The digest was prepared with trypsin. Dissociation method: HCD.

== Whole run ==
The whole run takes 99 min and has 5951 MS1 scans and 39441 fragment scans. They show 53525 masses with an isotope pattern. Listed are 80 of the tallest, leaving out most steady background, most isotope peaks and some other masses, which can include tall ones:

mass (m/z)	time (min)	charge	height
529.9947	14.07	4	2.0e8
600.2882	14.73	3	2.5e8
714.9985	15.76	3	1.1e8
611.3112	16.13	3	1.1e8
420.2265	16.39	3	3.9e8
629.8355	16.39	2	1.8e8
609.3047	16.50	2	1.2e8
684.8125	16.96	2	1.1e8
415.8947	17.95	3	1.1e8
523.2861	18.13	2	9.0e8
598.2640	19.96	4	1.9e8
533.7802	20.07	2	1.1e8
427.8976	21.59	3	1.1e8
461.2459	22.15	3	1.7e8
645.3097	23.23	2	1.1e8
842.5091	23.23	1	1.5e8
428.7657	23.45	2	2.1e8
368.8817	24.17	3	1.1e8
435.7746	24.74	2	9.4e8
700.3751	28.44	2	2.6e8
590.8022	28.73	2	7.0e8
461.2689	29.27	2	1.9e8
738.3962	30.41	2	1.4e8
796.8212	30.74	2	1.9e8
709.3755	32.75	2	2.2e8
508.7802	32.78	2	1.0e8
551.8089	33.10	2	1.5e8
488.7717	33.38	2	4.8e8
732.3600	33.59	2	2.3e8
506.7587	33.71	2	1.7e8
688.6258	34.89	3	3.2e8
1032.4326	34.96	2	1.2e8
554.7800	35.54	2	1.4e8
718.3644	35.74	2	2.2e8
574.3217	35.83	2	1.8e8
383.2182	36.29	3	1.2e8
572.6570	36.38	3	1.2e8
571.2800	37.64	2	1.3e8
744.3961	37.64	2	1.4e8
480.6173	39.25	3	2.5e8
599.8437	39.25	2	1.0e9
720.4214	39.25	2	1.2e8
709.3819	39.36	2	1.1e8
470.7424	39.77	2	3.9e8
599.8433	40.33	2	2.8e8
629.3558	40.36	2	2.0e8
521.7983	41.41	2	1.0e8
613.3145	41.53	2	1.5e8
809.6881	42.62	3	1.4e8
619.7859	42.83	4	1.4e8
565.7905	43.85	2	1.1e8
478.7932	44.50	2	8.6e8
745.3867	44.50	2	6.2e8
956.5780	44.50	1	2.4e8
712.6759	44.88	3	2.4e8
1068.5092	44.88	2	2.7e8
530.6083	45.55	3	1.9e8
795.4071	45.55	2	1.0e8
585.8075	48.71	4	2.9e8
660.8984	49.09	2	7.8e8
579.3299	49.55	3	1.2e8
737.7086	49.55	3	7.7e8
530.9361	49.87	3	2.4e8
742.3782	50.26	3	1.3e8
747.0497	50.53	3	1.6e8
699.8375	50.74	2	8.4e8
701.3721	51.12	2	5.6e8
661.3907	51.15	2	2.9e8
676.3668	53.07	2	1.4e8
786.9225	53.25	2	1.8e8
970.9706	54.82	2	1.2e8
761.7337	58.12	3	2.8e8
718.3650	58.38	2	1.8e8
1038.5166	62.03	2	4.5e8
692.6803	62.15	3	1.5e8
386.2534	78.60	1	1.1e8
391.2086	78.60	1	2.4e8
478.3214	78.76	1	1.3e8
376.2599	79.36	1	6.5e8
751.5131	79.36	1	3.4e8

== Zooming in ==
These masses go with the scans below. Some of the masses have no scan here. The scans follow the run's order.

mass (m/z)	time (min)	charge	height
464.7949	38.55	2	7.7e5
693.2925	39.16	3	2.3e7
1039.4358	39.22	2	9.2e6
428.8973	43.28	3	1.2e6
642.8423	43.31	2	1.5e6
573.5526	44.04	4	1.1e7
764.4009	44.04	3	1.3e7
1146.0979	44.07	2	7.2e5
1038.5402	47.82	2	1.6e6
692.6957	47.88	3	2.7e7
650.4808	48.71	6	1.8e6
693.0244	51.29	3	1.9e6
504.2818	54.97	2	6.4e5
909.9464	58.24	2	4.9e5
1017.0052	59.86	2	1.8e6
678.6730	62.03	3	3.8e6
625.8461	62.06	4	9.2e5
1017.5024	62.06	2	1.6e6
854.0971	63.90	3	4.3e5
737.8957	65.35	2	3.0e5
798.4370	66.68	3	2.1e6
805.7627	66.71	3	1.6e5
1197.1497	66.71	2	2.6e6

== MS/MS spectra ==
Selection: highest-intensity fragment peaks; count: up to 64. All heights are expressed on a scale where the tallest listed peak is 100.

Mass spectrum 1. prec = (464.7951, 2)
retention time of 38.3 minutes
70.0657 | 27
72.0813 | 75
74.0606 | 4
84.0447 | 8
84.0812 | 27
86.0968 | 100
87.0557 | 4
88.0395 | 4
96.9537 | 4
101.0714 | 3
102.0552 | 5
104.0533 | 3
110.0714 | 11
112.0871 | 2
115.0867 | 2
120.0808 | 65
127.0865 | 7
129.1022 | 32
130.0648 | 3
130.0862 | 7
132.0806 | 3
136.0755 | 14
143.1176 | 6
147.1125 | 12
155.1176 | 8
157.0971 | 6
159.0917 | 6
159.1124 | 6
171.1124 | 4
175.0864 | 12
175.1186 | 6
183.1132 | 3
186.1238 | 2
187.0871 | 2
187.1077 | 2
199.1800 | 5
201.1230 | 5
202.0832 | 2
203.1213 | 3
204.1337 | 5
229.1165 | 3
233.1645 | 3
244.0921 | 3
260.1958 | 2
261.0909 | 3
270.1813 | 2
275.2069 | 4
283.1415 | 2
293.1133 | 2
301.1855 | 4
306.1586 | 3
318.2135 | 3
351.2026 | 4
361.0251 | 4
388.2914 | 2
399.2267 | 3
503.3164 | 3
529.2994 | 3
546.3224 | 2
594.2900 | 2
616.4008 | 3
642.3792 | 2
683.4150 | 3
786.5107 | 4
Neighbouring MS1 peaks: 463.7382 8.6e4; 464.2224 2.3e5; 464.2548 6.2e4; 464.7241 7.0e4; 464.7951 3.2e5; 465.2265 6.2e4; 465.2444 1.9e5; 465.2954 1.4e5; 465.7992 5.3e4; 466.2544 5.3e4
Fragment annotation:
- 86.0968: immonium L/I
- 129.1022: y1-18
- 84.0812: immonium K-17
- 147.1125: y1
- 130.0862: y1-17
- 786.5107: y7
- 88.0395: immonium D
- 503.3164: y4
- 616.4008: y5
- 388.2914: y3
- 260.1958: y2
- 115.0867: a2
Likeliest peptide: AAGILDKLK - fairly confident

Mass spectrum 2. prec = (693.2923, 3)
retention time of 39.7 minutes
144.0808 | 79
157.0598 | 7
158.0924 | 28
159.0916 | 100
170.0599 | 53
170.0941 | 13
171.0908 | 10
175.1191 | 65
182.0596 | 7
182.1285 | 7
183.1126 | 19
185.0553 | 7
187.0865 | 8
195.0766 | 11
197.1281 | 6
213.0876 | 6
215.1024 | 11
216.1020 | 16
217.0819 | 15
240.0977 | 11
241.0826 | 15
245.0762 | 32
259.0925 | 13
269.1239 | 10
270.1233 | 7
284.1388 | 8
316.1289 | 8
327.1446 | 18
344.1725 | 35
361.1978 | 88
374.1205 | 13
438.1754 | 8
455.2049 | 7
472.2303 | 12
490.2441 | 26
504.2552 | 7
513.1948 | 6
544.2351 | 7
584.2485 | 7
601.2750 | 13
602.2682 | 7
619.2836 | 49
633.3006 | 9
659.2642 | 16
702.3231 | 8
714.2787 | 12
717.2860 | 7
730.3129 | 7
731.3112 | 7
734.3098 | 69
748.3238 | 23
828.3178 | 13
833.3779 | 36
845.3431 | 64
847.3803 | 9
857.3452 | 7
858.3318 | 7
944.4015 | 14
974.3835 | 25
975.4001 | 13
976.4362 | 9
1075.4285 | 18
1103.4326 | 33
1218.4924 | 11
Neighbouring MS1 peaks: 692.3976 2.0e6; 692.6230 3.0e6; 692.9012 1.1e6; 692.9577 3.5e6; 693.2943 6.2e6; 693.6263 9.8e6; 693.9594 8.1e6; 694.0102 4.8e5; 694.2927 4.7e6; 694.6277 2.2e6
Fragment annotation:
- 159.0916: immonium W
- 361.1978: y2
- 175.1191: y1
- 845.3431: b6
- 619.2836: y4
- 344.1725: y2-17
- 1103.4326: b8
- 245.0762: ED internal
- 158.0924: y1-17
- 490.2441: y3
- 974.3835: b7
- 748.3238: y5
- 1075.4285: a8
- 217.0819: ED-28 internal
- 241.0826: EE-18 internal
- 259.0925: EE internal
- 828.3178: b6-17
- 374.1205: EED internal
- 601.2750: b4
- 472.2303: b3
- 702.3231: a5
- 316.1289: b2
- 455.2049: b3-17
- 584.2485: b4-17
- 544.2351: y8-17^2+
- 730.3129: b5
Likeliest peptide: WEREEDEEQVEEEWR - fairly confident

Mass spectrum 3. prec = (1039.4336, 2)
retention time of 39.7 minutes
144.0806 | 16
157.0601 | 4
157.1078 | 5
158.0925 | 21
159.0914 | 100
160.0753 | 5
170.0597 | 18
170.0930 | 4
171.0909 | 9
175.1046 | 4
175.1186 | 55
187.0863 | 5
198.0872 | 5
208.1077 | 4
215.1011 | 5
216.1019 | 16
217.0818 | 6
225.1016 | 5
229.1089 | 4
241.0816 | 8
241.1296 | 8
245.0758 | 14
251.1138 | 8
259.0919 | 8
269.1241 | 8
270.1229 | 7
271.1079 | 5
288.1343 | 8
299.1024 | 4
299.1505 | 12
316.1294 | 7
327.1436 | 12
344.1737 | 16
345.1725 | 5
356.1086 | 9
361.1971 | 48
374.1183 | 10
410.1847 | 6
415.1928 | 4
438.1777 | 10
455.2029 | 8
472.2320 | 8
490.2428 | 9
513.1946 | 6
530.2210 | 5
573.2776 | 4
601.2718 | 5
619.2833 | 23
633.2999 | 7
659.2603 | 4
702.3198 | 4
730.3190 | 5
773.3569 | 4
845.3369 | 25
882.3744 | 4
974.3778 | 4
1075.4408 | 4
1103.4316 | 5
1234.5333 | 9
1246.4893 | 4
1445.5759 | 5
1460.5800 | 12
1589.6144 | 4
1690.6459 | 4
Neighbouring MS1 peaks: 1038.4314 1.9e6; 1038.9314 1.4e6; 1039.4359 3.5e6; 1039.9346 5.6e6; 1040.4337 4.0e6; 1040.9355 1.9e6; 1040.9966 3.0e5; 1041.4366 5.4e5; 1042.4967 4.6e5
Same neutral mass as scan 2, at another charge and at about the same time. The peaks in common include that scan's b5, b6, b7, b8, y1, y2, y3 and y4.
Fragment annotation:
- 159.0914: immonium W
- 175.1186: y1
- 361.1971: y2
- 845.3369: b6
- 619.2833: y4
- 158.0925: y1-17
- 344.1737: y2-17
- 245.0758: ED internal
- 1460.5800: y11-17
- 374.1183: EED internal
- 490.2428: y3
- 356.1086: EED-18 internal
- 288.1343: a2
- 241.0816: EE-18 internal
- 259.0919: EE internal
- 472.2320: b3
- 455.2029: b3-17
- 316.1294: b2
- 217.0818: ED-28 internal
- 730.3190: b5
- 1103.4316: b8
- 601.2718: b4
- 530.2210: REED internal
- 157.1078: y1-18
- 573.2776: a4
- 702.3198: a5
- 974.3778: b7
- 1589.6144: y12-17
- 415.1928: ERE internal
Likeliest peptide: WEREEDEEQVEEEWR - fairly confident

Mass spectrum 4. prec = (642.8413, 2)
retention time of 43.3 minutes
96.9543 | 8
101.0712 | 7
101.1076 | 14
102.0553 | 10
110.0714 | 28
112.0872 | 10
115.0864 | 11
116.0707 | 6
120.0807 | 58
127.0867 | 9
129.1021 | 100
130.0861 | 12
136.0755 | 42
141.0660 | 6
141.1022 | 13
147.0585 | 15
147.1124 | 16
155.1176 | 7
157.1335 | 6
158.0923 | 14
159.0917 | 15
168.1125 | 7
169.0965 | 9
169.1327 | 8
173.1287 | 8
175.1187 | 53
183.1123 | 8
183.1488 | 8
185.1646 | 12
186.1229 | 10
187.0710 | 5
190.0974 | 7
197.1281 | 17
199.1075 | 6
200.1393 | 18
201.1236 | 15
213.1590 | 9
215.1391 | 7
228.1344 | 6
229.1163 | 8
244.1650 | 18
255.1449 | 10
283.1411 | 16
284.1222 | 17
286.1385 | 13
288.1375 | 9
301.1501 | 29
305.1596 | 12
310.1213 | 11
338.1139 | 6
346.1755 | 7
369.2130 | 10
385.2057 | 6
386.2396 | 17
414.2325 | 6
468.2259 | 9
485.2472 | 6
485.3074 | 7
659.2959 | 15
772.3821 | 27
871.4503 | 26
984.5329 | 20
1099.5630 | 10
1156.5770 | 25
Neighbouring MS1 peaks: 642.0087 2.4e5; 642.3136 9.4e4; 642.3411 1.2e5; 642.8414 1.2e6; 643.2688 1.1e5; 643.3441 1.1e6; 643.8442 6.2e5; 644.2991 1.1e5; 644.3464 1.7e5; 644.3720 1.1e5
Fragment annotation:
- 120.0807: immonium F
- 175.1187: y1
- 136.0755: immonium Y
- 301.1501: b3
- 772.3821: y5
- 871.4503: y6
- 1156.5770: y9
- 984.5329: y7
- 284.1222: b3-17
- 386.2396: a4
- 283.1411: b3-18
- 659.2959: y4
- 201.1236: DI-28 internal
- 101.1076: a1
- 158.0923: y1-17
- 286.1385: GDI internal
- 305.1596: y2-17
- 185.1646: IV-28 internal
- 310.1213: C[Propionamide]Y-28 internal
- 186.1229: b2
- 1099.5630: y8
- 112.0872: immonium R-17
- 213.1590: IV internal
- 288.1375: LC[Propionamide] internal
- 169.0965: b2-17
- 468.2259: y3-17
- 229.1163: DI internal
- 168.1125: b2-18
- 385.2057: GDIV internal
- 485.2472: y3
- 338.1139: C[Propionamide]Y internal
- 414.2325: b4
Likeliest peptide: KGDIVLC[Propionamide]YFR - fairly confident

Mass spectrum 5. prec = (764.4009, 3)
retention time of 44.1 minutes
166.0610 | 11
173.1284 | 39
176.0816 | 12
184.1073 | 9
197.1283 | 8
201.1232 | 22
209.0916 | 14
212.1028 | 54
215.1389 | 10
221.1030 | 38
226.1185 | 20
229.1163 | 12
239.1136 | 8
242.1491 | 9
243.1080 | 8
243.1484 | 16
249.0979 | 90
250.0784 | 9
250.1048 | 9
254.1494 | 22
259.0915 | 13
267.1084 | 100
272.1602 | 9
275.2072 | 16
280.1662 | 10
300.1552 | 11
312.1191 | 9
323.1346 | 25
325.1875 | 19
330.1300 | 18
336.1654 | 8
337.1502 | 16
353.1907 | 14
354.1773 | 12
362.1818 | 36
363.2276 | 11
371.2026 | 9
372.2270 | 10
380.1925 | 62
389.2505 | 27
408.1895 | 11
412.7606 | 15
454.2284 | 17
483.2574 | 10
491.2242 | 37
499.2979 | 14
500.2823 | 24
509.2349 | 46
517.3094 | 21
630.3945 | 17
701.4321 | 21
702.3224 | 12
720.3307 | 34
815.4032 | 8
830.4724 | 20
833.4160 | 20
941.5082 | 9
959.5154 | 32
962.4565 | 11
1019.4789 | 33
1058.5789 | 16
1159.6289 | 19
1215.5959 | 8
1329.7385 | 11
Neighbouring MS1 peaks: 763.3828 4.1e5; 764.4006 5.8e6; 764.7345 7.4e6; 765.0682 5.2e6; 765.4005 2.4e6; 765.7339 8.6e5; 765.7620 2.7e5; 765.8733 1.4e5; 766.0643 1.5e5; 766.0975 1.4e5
Fragment annotation:
- 267.1084: b2
- 249.0979: b2-18
- 380.1925: b3
- 212.1028: PN internal
- 509.2349: b4
- 173.1284: TV-28 internal
- 491.2242: b4-18
- 362.1818: b3-18
- 720.3307: b6
- 1019.4789: b9
- 959.5154: y8
- 389.2505: y3
- 500.2823: y4-17
- 254.1494: GLT-18 internal
- 201.1232: TV internal
- 701.4321: y6
- 517.3094: y4
- 833.4160: b7
- 830.4724: y7
- 1159.6289: y10
- 325.1875: PNL internal
- 330.1300: EEA internal
- 630.3945: y5
- 454.2284: LEPN internal
- 1058.5789: y9
- 275.2072: y2
- 499.2979: y4-18
- 259.0915: EE internal
- 702.3224: b6-18
- 229.1163: VE internal
- 1329.7385: y12
- 300.1552: LEG internal
- 962.4565: b8
- 215.1389: LT internal
- 372.2270: y3-17
- 184.1073: PN-28 internal
- 272.1602: GLT internal
- 371.2026: QNK internal
- 242.1491: IQ internal
- 312.1191: EEA-18 internal
- 941.5082: y8-18
- 815.4032: b7-18
- 197.1283: LT-18 internal
- 1215.5959: b11-18
- 239.1136: a2
- 243.1080: QN internal
Likeliest peptide: EHLEPNLEGLTVEEAIQNKK - confident

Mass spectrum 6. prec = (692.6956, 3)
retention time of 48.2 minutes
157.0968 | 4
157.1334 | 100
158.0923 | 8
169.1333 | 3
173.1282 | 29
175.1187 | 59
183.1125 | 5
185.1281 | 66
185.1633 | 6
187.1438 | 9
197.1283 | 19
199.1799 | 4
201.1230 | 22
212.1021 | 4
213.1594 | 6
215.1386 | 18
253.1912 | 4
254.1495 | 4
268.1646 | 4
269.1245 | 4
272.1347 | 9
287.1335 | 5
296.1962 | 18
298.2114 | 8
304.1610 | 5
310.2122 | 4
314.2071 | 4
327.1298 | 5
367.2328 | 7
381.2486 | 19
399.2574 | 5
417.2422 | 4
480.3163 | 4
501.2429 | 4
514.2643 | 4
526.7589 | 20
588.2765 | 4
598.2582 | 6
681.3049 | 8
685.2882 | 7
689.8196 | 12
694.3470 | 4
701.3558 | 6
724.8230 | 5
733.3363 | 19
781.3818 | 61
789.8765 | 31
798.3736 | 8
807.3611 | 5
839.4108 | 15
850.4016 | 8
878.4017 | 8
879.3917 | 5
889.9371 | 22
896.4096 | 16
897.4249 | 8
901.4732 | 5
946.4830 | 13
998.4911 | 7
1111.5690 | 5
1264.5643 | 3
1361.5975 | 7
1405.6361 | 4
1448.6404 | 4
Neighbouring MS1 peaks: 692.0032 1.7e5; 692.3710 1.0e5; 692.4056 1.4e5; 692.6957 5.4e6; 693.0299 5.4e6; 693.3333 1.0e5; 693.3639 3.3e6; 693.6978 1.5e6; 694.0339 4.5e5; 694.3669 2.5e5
Fragment annotation:
- 157.1334: a2
- 185.1281: b2
- 175.1187: y1
- 789.8765: y13^2+
- 173.1282: TV-28 internal
- 201.1230: TV internal
- 889.9371: y15^2+
- 526.7589: y8^2+
- 381.2486: b4-18
- 197.1283: LT-18 internal
- 733.3363: y12^2+
- 215.1386: LT internal
- 296.1962: LTV-18 internal
- 896.4096: y7
- 839.4108: y14^2+
- 946.4830: y16^2+
- 689.8196: y11^2+
- 187.1438: LT-28 internal
- 272.1347: DR internal
- 298.2114: b3
- 878.4017: y7-18
- 681.3049: y11-17^2+
- 158.0923: y1-17
- 1361.5975: y11-17
- 185.1633: VL-28 internal
- 213.1594: VL internal
- 399.2574: b4
- 304.1610: y2
- 183.1125: TV-18 internal
- 287.1335: y2-17
- 327.1298: PND internal
- 724.8230: y12-17^2+
- 212.1021: PN internal
- 480.3163: b5-18
- 314.2071: LTV internal
- 417.2422: y3
- 1448.6404: y12-17
- 514.2643: y4-18
- 1264.5643: y10-17
Likeliest peptide: AILTVLSPNDRNSYDLER - confident

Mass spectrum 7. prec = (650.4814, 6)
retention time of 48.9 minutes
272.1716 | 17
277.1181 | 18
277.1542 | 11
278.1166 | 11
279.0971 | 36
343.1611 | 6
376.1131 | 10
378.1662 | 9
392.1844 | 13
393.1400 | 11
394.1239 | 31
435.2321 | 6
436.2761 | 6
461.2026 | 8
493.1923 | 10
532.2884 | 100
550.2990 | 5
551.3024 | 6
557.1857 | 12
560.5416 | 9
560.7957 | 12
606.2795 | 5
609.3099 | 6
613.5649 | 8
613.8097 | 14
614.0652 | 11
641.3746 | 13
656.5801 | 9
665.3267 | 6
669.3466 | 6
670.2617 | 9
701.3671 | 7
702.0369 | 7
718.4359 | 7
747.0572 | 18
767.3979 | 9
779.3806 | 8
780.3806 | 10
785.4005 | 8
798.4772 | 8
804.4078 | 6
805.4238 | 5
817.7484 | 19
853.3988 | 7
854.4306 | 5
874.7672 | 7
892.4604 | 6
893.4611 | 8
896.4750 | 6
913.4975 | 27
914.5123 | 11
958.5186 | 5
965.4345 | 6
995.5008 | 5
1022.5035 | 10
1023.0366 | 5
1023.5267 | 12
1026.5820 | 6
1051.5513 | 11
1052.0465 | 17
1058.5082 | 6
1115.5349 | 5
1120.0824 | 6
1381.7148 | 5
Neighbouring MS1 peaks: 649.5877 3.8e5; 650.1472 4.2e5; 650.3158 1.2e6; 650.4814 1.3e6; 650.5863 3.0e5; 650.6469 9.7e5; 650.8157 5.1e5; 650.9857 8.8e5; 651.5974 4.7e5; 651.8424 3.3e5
Fragment annotation:
- 532.2884: y4
- 394.1239: DYD internal
- 272.1716: y2
- 392.1844: b3
- 557.1857: YDYD internal
- 1023.5267: y9
- 277.1542: b2
- 393.1400: YND internal
- 493.1923: DYDV internal
- 378.1662: YDV internal
- 893.4611: y7-17 isotope
- 343.1611: NDL internal
- 435.2321: y3
- 892.4604: y7-17
Likeliest peptide: IYDYDVYNDLGYLDSDEKDDHPILGGTLYPYPR with an M+3 precursor - tentative / IYDYDVYN[Deamidated]DLGYLDSDEKDDHPILGGTLYPYPR with an M+2 precursor - doubtful

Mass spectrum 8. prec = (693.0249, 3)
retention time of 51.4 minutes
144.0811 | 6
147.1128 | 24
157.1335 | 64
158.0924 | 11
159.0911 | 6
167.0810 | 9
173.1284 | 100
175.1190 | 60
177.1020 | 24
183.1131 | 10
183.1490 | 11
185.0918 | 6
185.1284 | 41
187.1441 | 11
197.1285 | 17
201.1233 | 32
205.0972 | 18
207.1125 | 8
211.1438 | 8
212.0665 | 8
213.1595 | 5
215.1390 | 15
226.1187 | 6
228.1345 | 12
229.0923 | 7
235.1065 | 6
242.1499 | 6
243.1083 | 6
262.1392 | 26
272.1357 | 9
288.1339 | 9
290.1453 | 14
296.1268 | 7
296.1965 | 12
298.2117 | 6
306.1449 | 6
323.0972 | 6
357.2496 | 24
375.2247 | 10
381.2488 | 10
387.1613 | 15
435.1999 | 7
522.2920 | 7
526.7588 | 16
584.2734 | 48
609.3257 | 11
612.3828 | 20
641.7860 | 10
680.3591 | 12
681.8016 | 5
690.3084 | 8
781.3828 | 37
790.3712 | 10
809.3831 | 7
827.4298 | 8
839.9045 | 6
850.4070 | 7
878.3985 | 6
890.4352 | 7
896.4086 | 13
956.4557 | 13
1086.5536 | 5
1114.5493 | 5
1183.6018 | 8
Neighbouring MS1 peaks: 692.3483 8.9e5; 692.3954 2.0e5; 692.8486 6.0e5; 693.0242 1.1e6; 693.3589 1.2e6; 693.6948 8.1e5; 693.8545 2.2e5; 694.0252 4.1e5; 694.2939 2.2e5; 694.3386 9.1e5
Against scan 6, this peptide measures about 0.99 Da heavier. Shared peaks include that scan's b2, b3, y1, y7 and y8^2+. Shifted by that mass, divided by the ion's charge: that scan's y11^2+ to 690.3084, y13^2+ to 790.3712, y14^2+ to 839.9045, y15^2+ to 890.4352.
Fragment annotation:
- 157.1335: a2
- 175.1190: y1
- 584.2734: y9^2+
- 185.1284: b2
- 526.7588: y8^2+
- 387.1613: N[Deamidated]DR internal
- 896.4086: y7
- 158.0924: y1-17
- 381.2488: b4-18
- 641.7860: y10^2+
- 790.3712: y13^2+
- 690.3084: y11^2+
- 890.4352: y15^2+
- 839.9045: y14^2+
- 298.2117: b3
- 878.3985: y7-18
- 681.8016: y11-17^2+
Likeliest peptide: AILTVLSPN[Deamidated]DRNSYDLER - confident

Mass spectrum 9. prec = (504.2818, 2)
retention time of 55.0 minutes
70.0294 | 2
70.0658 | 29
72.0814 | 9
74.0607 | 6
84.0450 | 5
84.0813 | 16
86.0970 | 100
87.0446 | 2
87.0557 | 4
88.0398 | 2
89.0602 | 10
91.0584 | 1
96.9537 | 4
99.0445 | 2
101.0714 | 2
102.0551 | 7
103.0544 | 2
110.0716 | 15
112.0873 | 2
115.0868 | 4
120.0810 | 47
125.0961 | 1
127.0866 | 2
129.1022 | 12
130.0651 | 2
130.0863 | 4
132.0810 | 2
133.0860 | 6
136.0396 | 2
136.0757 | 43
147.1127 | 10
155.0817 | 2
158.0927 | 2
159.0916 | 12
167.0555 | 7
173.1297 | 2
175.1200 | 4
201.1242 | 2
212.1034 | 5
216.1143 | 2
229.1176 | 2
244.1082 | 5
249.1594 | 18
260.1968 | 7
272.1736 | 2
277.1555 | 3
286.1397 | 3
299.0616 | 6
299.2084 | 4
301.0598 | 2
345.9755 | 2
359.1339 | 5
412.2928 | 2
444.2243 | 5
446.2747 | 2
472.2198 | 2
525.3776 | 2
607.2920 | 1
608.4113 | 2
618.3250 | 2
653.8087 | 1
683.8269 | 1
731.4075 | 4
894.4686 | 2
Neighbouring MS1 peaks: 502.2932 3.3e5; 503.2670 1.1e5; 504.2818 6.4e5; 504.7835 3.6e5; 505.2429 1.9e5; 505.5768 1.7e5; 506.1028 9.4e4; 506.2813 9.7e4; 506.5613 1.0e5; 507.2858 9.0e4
Fragment annotation:
- 86.0970: immonium L/I
- 136.0757: immonium Y
- 249.1594: a2
- 84.0813: immonium K-17
- 129.1022: y1-18
- 159.0916: immonium W
- 147.1127: y1
- 260.1968: y2
- 359.1339: DGW internal
- 244.1082: GW internal
- 731.4075: y6
- 130.0863: y1-17
- 277.1555: b2
- 286.1397: LDG internal
- 472.2198: LDGW internal
- 201.1242: LD-28 internal
- 618.3250: y5
- 88.0398: immonium D
- 229.1176: LD internal
- 446.2747: y3
- 216.1143: GW-28 internal
- 894.4686: y7
Likeliest peptide: IYLDGWLK - confident

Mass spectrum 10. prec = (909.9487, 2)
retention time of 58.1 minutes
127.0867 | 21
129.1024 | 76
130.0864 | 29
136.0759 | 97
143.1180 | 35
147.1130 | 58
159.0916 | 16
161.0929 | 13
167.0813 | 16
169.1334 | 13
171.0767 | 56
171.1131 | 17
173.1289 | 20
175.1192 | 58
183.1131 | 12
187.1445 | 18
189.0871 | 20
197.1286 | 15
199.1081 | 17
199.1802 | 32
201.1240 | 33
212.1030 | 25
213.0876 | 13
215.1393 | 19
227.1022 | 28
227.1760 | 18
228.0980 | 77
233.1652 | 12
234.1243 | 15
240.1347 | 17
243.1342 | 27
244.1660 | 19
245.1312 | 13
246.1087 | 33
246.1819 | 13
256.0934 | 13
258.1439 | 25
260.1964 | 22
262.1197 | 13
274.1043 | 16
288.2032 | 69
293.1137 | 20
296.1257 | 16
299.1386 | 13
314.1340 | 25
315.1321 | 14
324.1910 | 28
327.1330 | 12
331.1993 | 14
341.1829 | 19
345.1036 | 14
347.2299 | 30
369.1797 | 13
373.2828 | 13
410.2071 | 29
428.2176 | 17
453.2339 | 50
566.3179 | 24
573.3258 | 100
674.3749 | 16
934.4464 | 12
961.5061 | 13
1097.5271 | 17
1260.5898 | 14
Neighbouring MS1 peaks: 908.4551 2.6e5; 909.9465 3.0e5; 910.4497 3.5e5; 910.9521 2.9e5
Fragment annotation:
- 573.3258: y5
- 136.0759: immonium Y
- 228.0980: b3-18
- 129.1024: y1-18
- 147.1130: y1
- 171.0767: b2-18
- 246.1087: b3
- 347.2299: y3
- 130.0864: y1-17
- 258.1439: GIS internal
- 314.1340: PES internal
- 260.1964: y2
- 189.0871: b2
- 341.1829: b4-18
- 240.1347: GIS-18 internal
- 1097.5271: y9
- 428.2176: b5-18
- 296.1257: PES-18 internal
- 674.3749: y6
- 1260.5898: y10
- 161.0929: a2
- 934.4464: y8
Likeliest peptide: STGISLYYEMTPESLK - confident

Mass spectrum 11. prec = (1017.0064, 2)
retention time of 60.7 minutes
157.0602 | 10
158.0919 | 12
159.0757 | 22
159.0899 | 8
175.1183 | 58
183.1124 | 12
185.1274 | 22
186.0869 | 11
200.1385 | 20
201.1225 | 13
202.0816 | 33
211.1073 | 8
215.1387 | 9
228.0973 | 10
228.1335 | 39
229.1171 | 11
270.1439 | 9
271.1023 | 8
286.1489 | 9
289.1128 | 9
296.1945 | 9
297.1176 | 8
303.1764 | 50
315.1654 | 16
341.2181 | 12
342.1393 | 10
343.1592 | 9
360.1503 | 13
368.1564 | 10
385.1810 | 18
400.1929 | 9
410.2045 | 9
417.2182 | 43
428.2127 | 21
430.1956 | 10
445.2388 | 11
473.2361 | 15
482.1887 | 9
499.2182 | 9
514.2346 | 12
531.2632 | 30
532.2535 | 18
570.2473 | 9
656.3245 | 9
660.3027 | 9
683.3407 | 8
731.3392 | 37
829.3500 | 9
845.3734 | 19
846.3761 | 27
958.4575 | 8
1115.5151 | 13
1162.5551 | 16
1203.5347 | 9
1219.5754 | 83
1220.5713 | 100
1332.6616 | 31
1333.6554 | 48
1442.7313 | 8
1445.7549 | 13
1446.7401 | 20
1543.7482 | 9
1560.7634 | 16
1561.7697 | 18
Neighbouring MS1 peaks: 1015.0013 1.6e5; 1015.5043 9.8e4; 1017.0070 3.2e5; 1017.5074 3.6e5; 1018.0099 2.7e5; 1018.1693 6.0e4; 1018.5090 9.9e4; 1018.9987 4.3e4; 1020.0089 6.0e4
Fragment annotation:
- 1220.5713: y11 isotope
- 1219.5754: y11
- 175.1183: y1
- 303.1764: y2
- 1333.6554: y12 isotope
- 417.2182: y3
- 228.1335: NL internal
- 731.3392: y6
- 202.0816: SN internal
- 1332.6616: y12
- 531.2632: y4
- 159.0757: b2
- 428.2127: INAE internal
- 200.1385: NL-28 internal
- 1561.7697: y14 isotope
- 1162.5551: y10
- 315.1654: SNL internal
- 1560.7634: y14
- 473.2361: b5
- 201.1225: LD-28 internal
- 360.1503: b4
- 1445.7549: y13
- 158.0919: y1-17
- 514.2346: y4-17
- 186.0869: NA internal
- 229.1171: LD internal
- 445.2388: a5
- 228.0973: b3-18
- 342.1393: b4-18
- 1543.7482: y14-17
- 289.1128: SSN internal
- 400.1929: y3-17
- 286.1489: y2-17
- 343.1592: NLD internal
- 570.2473: b6-18
- 660.3027: y5
- 271.1023: SSN-18 internal
- 958.4575: y8
Likeliest peptide: ASSNLDLLGFGINAENNQR - confident

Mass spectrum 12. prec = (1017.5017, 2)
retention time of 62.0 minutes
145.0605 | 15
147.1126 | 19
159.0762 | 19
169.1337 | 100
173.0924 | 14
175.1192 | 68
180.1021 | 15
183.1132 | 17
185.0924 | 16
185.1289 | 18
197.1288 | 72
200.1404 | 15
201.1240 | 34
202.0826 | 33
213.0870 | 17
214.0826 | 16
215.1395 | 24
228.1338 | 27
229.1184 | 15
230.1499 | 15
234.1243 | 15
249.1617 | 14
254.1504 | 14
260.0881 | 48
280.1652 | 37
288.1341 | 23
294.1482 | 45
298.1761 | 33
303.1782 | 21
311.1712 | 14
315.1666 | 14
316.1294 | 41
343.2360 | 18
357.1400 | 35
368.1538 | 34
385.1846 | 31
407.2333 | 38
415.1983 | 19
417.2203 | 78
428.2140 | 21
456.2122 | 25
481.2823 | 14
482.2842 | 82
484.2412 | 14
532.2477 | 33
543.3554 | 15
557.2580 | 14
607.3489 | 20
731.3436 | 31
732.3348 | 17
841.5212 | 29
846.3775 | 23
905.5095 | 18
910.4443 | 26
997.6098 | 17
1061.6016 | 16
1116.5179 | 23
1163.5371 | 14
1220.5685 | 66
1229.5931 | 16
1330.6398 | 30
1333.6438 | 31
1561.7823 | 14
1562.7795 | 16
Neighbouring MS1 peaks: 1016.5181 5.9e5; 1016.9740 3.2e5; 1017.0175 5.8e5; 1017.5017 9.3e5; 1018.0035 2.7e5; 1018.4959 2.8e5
Against scan 11, the neutral mass is about 0.99 Da heavier. The peaks in common include that scan's b2, y1, y2 and y3. Moved by the same mass: that scan's y4 to 532.2477, y6 to 732.3348, y10 to 1163.5371, y11 to 1220.5685, y12 to 1333.6438.
Fragment annotation:
- 417.2203: y3
- 175.1192: y1
- 1220.5685: y11
- 532.2477: y4
- 1333.6438: y12
- 456.2122: b5-17
- 846.3775: y7
- 303.1782: y2
- 428.2140: INAE internal
- 159.0762: b2
- 732.3348: y6
- 1562.7795: y14 isotope
- 315.1666: SNL internal
- 1561.7823: y14
- 1163.5371: y10
Likeliest peptide: ASSNLDLLGFGINAEN[Deamidated]NQR - fairly confident

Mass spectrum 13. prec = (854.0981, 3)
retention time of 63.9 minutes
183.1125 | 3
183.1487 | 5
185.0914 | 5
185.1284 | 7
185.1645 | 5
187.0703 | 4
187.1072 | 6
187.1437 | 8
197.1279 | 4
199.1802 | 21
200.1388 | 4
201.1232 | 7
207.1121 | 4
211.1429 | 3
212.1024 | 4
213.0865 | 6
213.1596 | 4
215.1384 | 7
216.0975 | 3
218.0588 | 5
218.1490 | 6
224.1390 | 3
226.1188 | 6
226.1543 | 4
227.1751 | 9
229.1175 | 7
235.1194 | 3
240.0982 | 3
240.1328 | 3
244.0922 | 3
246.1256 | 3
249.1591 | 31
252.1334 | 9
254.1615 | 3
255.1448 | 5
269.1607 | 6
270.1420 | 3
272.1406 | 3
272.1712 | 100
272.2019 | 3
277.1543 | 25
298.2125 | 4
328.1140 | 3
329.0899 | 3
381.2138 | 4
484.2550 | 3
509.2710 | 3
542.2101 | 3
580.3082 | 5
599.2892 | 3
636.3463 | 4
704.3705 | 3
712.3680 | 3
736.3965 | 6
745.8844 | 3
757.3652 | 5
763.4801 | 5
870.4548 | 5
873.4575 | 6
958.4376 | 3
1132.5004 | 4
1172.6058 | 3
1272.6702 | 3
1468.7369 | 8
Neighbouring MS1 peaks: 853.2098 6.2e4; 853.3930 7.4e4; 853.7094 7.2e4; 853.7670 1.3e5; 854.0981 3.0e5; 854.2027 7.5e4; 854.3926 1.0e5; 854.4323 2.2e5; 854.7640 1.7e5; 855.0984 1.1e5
Fragment annotation:
- 272.1712: y2
- 249.1591: a2
- 277.1543: b2
- 199.1802: LL-28 internal
- 227.1751: LL internal
- 1468.7369: y12
- 229.1175: VE internal
- 201.1232: VE-28 internal
- 213.0865: PD internal
- 185.0914: PD-28 internal
- 183.1487: PL-28 internal
- 218.0588: GC[Carbamidomethyl] internal
- 255.1448: y2-17
- 757.3652: y6
- 185.1645: LV-28 internal
- 870.4548: y7
- 226.1543: KP internal
- 213.1596: LV internal
- 254.1615: y2-18
- 211.1429: PL internal
- 712.3680: PLC[Carbamidomethyl]DLL internal
- 599.2892: PLC[Carbamidomethyl]DL internal
- 484.2550: y4
Likeliest peptide: YLVEQGC[Carbamidomethyl]IKPLC[Carbamidomethyl]DLLIC[Carbamidomethyl]PDPR with an M+1 precursor - fairly confident

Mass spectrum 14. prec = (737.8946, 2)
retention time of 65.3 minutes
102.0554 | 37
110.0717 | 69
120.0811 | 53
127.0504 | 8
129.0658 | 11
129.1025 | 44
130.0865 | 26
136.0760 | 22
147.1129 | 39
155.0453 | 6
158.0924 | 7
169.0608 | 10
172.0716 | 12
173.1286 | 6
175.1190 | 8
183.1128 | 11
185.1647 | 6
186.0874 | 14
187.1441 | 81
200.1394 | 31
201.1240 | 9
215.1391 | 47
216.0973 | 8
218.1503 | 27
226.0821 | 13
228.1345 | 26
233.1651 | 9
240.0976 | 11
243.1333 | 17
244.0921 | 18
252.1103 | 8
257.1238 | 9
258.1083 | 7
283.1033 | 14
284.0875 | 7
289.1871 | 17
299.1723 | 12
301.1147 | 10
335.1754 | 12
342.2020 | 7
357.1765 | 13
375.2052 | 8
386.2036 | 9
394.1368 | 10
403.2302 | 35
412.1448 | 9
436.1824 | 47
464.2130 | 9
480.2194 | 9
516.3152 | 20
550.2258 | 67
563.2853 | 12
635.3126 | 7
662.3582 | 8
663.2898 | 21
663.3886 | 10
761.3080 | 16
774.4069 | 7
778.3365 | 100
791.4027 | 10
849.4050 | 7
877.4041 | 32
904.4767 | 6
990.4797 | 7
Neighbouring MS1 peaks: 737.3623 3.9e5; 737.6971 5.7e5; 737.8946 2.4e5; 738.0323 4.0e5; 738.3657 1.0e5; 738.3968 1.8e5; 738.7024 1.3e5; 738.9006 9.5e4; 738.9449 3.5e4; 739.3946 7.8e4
Fragment annotation:
- 187.1441: a2
- 215.1391: b2
- 129.1025: y1-18
- 147.1129: y1
- 102.0554: immonium E
- 130.0865: y1-17
- 563.2853: y5
- 335.1754: y3
- 791.4027: y7
- 464.2130: y4
- 662.3582: y6
- 904.4767: y8
Likeliest peptide: TLLNELEVVEGMK - confident

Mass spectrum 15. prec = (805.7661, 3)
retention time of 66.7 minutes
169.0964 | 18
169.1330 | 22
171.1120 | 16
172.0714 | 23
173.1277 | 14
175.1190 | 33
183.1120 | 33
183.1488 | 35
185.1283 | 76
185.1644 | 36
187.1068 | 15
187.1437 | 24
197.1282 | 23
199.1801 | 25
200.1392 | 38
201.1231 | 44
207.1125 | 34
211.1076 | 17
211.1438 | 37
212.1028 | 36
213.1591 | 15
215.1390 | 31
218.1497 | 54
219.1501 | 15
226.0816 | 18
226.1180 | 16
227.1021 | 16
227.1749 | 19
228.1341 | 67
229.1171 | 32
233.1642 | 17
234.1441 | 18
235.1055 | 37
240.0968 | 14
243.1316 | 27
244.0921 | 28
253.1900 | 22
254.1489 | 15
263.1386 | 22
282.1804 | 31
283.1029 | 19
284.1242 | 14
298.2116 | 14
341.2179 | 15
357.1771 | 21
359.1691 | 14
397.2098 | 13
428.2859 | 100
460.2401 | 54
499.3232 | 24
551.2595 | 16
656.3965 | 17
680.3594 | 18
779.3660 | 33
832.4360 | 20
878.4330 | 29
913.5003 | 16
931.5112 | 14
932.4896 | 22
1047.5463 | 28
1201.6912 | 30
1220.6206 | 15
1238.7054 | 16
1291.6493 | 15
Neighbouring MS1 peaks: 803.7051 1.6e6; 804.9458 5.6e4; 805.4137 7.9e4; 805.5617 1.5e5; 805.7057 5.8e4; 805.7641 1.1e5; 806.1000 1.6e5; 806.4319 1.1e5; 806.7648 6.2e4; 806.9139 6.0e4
Fragment annotation:
- 428.2859: y4
- 185.1283: b2
- 228.1341: VAG internal
- 218.1497: y2
- 201.1231: y2-17
- 200.1392: y2-18
- 282.1804: IAP internal
- 1047.5463: b10
- 499.3232: y5
- 357.1771: AGID internal
- 913.5003: y9
- 341.2179: LLN internal
- 298.2116: b3
Likeliest peptide: ALLNLEVTGNVAGIDGDEIAPLAK and a sodium ion in place of a proton (+21.982 Da), position not fixed by the fragments - tentative

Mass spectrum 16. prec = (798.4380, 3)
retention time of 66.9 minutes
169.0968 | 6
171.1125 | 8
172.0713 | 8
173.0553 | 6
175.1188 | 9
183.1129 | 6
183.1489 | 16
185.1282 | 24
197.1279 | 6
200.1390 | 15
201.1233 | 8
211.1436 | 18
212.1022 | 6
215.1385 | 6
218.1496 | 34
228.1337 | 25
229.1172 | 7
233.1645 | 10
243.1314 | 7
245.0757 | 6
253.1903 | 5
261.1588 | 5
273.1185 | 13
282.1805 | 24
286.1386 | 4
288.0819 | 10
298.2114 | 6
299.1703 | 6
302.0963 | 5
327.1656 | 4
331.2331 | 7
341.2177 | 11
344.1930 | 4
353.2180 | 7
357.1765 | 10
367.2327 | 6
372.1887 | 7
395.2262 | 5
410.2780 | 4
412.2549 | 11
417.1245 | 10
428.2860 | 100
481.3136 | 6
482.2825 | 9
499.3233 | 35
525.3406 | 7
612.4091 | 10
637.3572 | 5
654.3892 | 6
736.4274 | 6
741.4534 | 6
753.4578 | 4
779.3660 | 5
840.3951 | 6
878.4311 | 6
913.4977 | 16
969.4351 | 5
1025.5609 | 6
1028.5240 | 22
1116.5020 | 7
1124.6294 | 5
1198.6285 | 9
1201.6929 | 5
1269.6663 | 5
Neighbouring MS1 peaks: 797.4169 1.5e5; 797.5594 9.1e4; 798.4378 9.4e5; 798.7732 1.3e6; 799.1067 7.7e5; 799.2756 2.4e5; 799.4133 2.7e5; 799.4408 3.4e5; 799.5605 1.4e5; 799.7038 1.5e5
Fragment annotation:
- 428.2860: y4
- 499.3233: y5
- 218.1496: y2
- 228.1337: LN internal
- 185.1282: b2
- 282.1805: IAP internal
- 1028.5240: y10
- 211.1436: PL internal
- 183.1489: PL-28 internal
- 913.4977: y9
- 200.1390: y2-18
- 273.1185: TGN internal
- 341.2177: LLN internal
- 412.2549: b4
- 612.4091: y6
- 288.0819: DGD internal
- 357.1765: NLE internal
- 417.1245: DGDE internal
- 1198.6285: y12
- 171.1125: VA internal
- 172.0713: GN internal
- 201.1233: y2-17
- 331.2331: y3
- 372.1887: VTGN internal
- 229.1172: EV internal
- 353.2180: APLA internal
- 243.1314: LE internal
- 525.3406: b5
- 245.0757: DE internal
- 741.4534: y7
- 173.0553: DG internal
- 1025.5609: b10
- 298.2114: b3
- 215.1385: LE-28 internal
- 169.0968: AP internal
- 736.4274: b7-17
- 1269.6663: y13
- 302.0963: GDE internal
- 637.3572: b6-17
- 395.2262: b4-17
- 1124.6294: b11
- 410.2780: y4-18
- 286.1386: GID internal
Likeliest peptide: ALLNLEVTGNVAGIDGDEIAPLAK - confident

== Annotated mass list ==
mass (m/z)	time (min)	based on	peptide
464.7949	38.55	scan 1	AAGILDKLK
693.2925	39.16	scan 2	WEREEDEEQVEEEWR
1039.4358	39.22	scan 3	WEREEDEEQVEEEWR
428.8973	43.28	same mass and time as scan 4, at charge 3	KGDIVLC[Propionamide]YFR
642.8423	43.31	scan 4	KGDIVLC[Propionamide]YFR
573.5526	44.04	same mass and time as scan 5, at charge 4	EHLEPNLEGLTVEEAIQNKK
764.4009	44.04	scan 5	EHLEPNLEGLTVEEAIQNKK
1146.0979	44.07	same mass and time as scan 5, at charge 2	EHLEPNLEGLTVEEAIQNKK
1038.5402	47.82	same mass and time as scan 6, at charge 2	AILTVLSPNDRNSYDLER
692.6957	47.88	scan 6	AILTVLSPNDRNSYDLER
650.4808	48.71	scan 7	IYDYDVYNDLGYLDSDEKDDHPILGGTLYPYPR with an M+3 precursor (uncertain)
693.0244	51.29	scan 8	AILTVLSPN[Deamidated]DRNSYDLER
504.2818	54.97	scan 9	IYLDGWLK
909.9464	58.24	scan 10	STGISLYYEMTPESLK
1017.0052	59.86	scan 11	ASSNLDLLGFGINAENNQR
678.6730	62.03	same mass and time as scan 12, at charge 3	ASSNLDLLGFGINAEN[Deamidated]NQR
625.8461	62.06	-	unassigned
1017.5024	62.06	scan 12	ASSNLDLLGFGINAEN[Deamidated]NQR
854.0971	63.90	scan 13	YLVEQGC[Carbamidomethyl]IKPLC[Carbamidomethyl]DLLIC[Carbamidomethyl]PDPR with an M+1 precursor
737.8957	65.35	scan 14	TLLNELEVVEGMK
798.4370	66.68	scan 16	ALLNLEVTGNVAGIDGDEIAPLAK
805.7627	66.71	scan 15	ALLNLEVTGNVAGIDGDEIAPLAK, carrying a sodium ion in place of a proton (+21.982 Da) at an undetermined site (only a guess)
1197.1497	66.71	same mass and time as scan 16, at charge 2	ALLNLEVTGNVAGIDGDEIAPLAK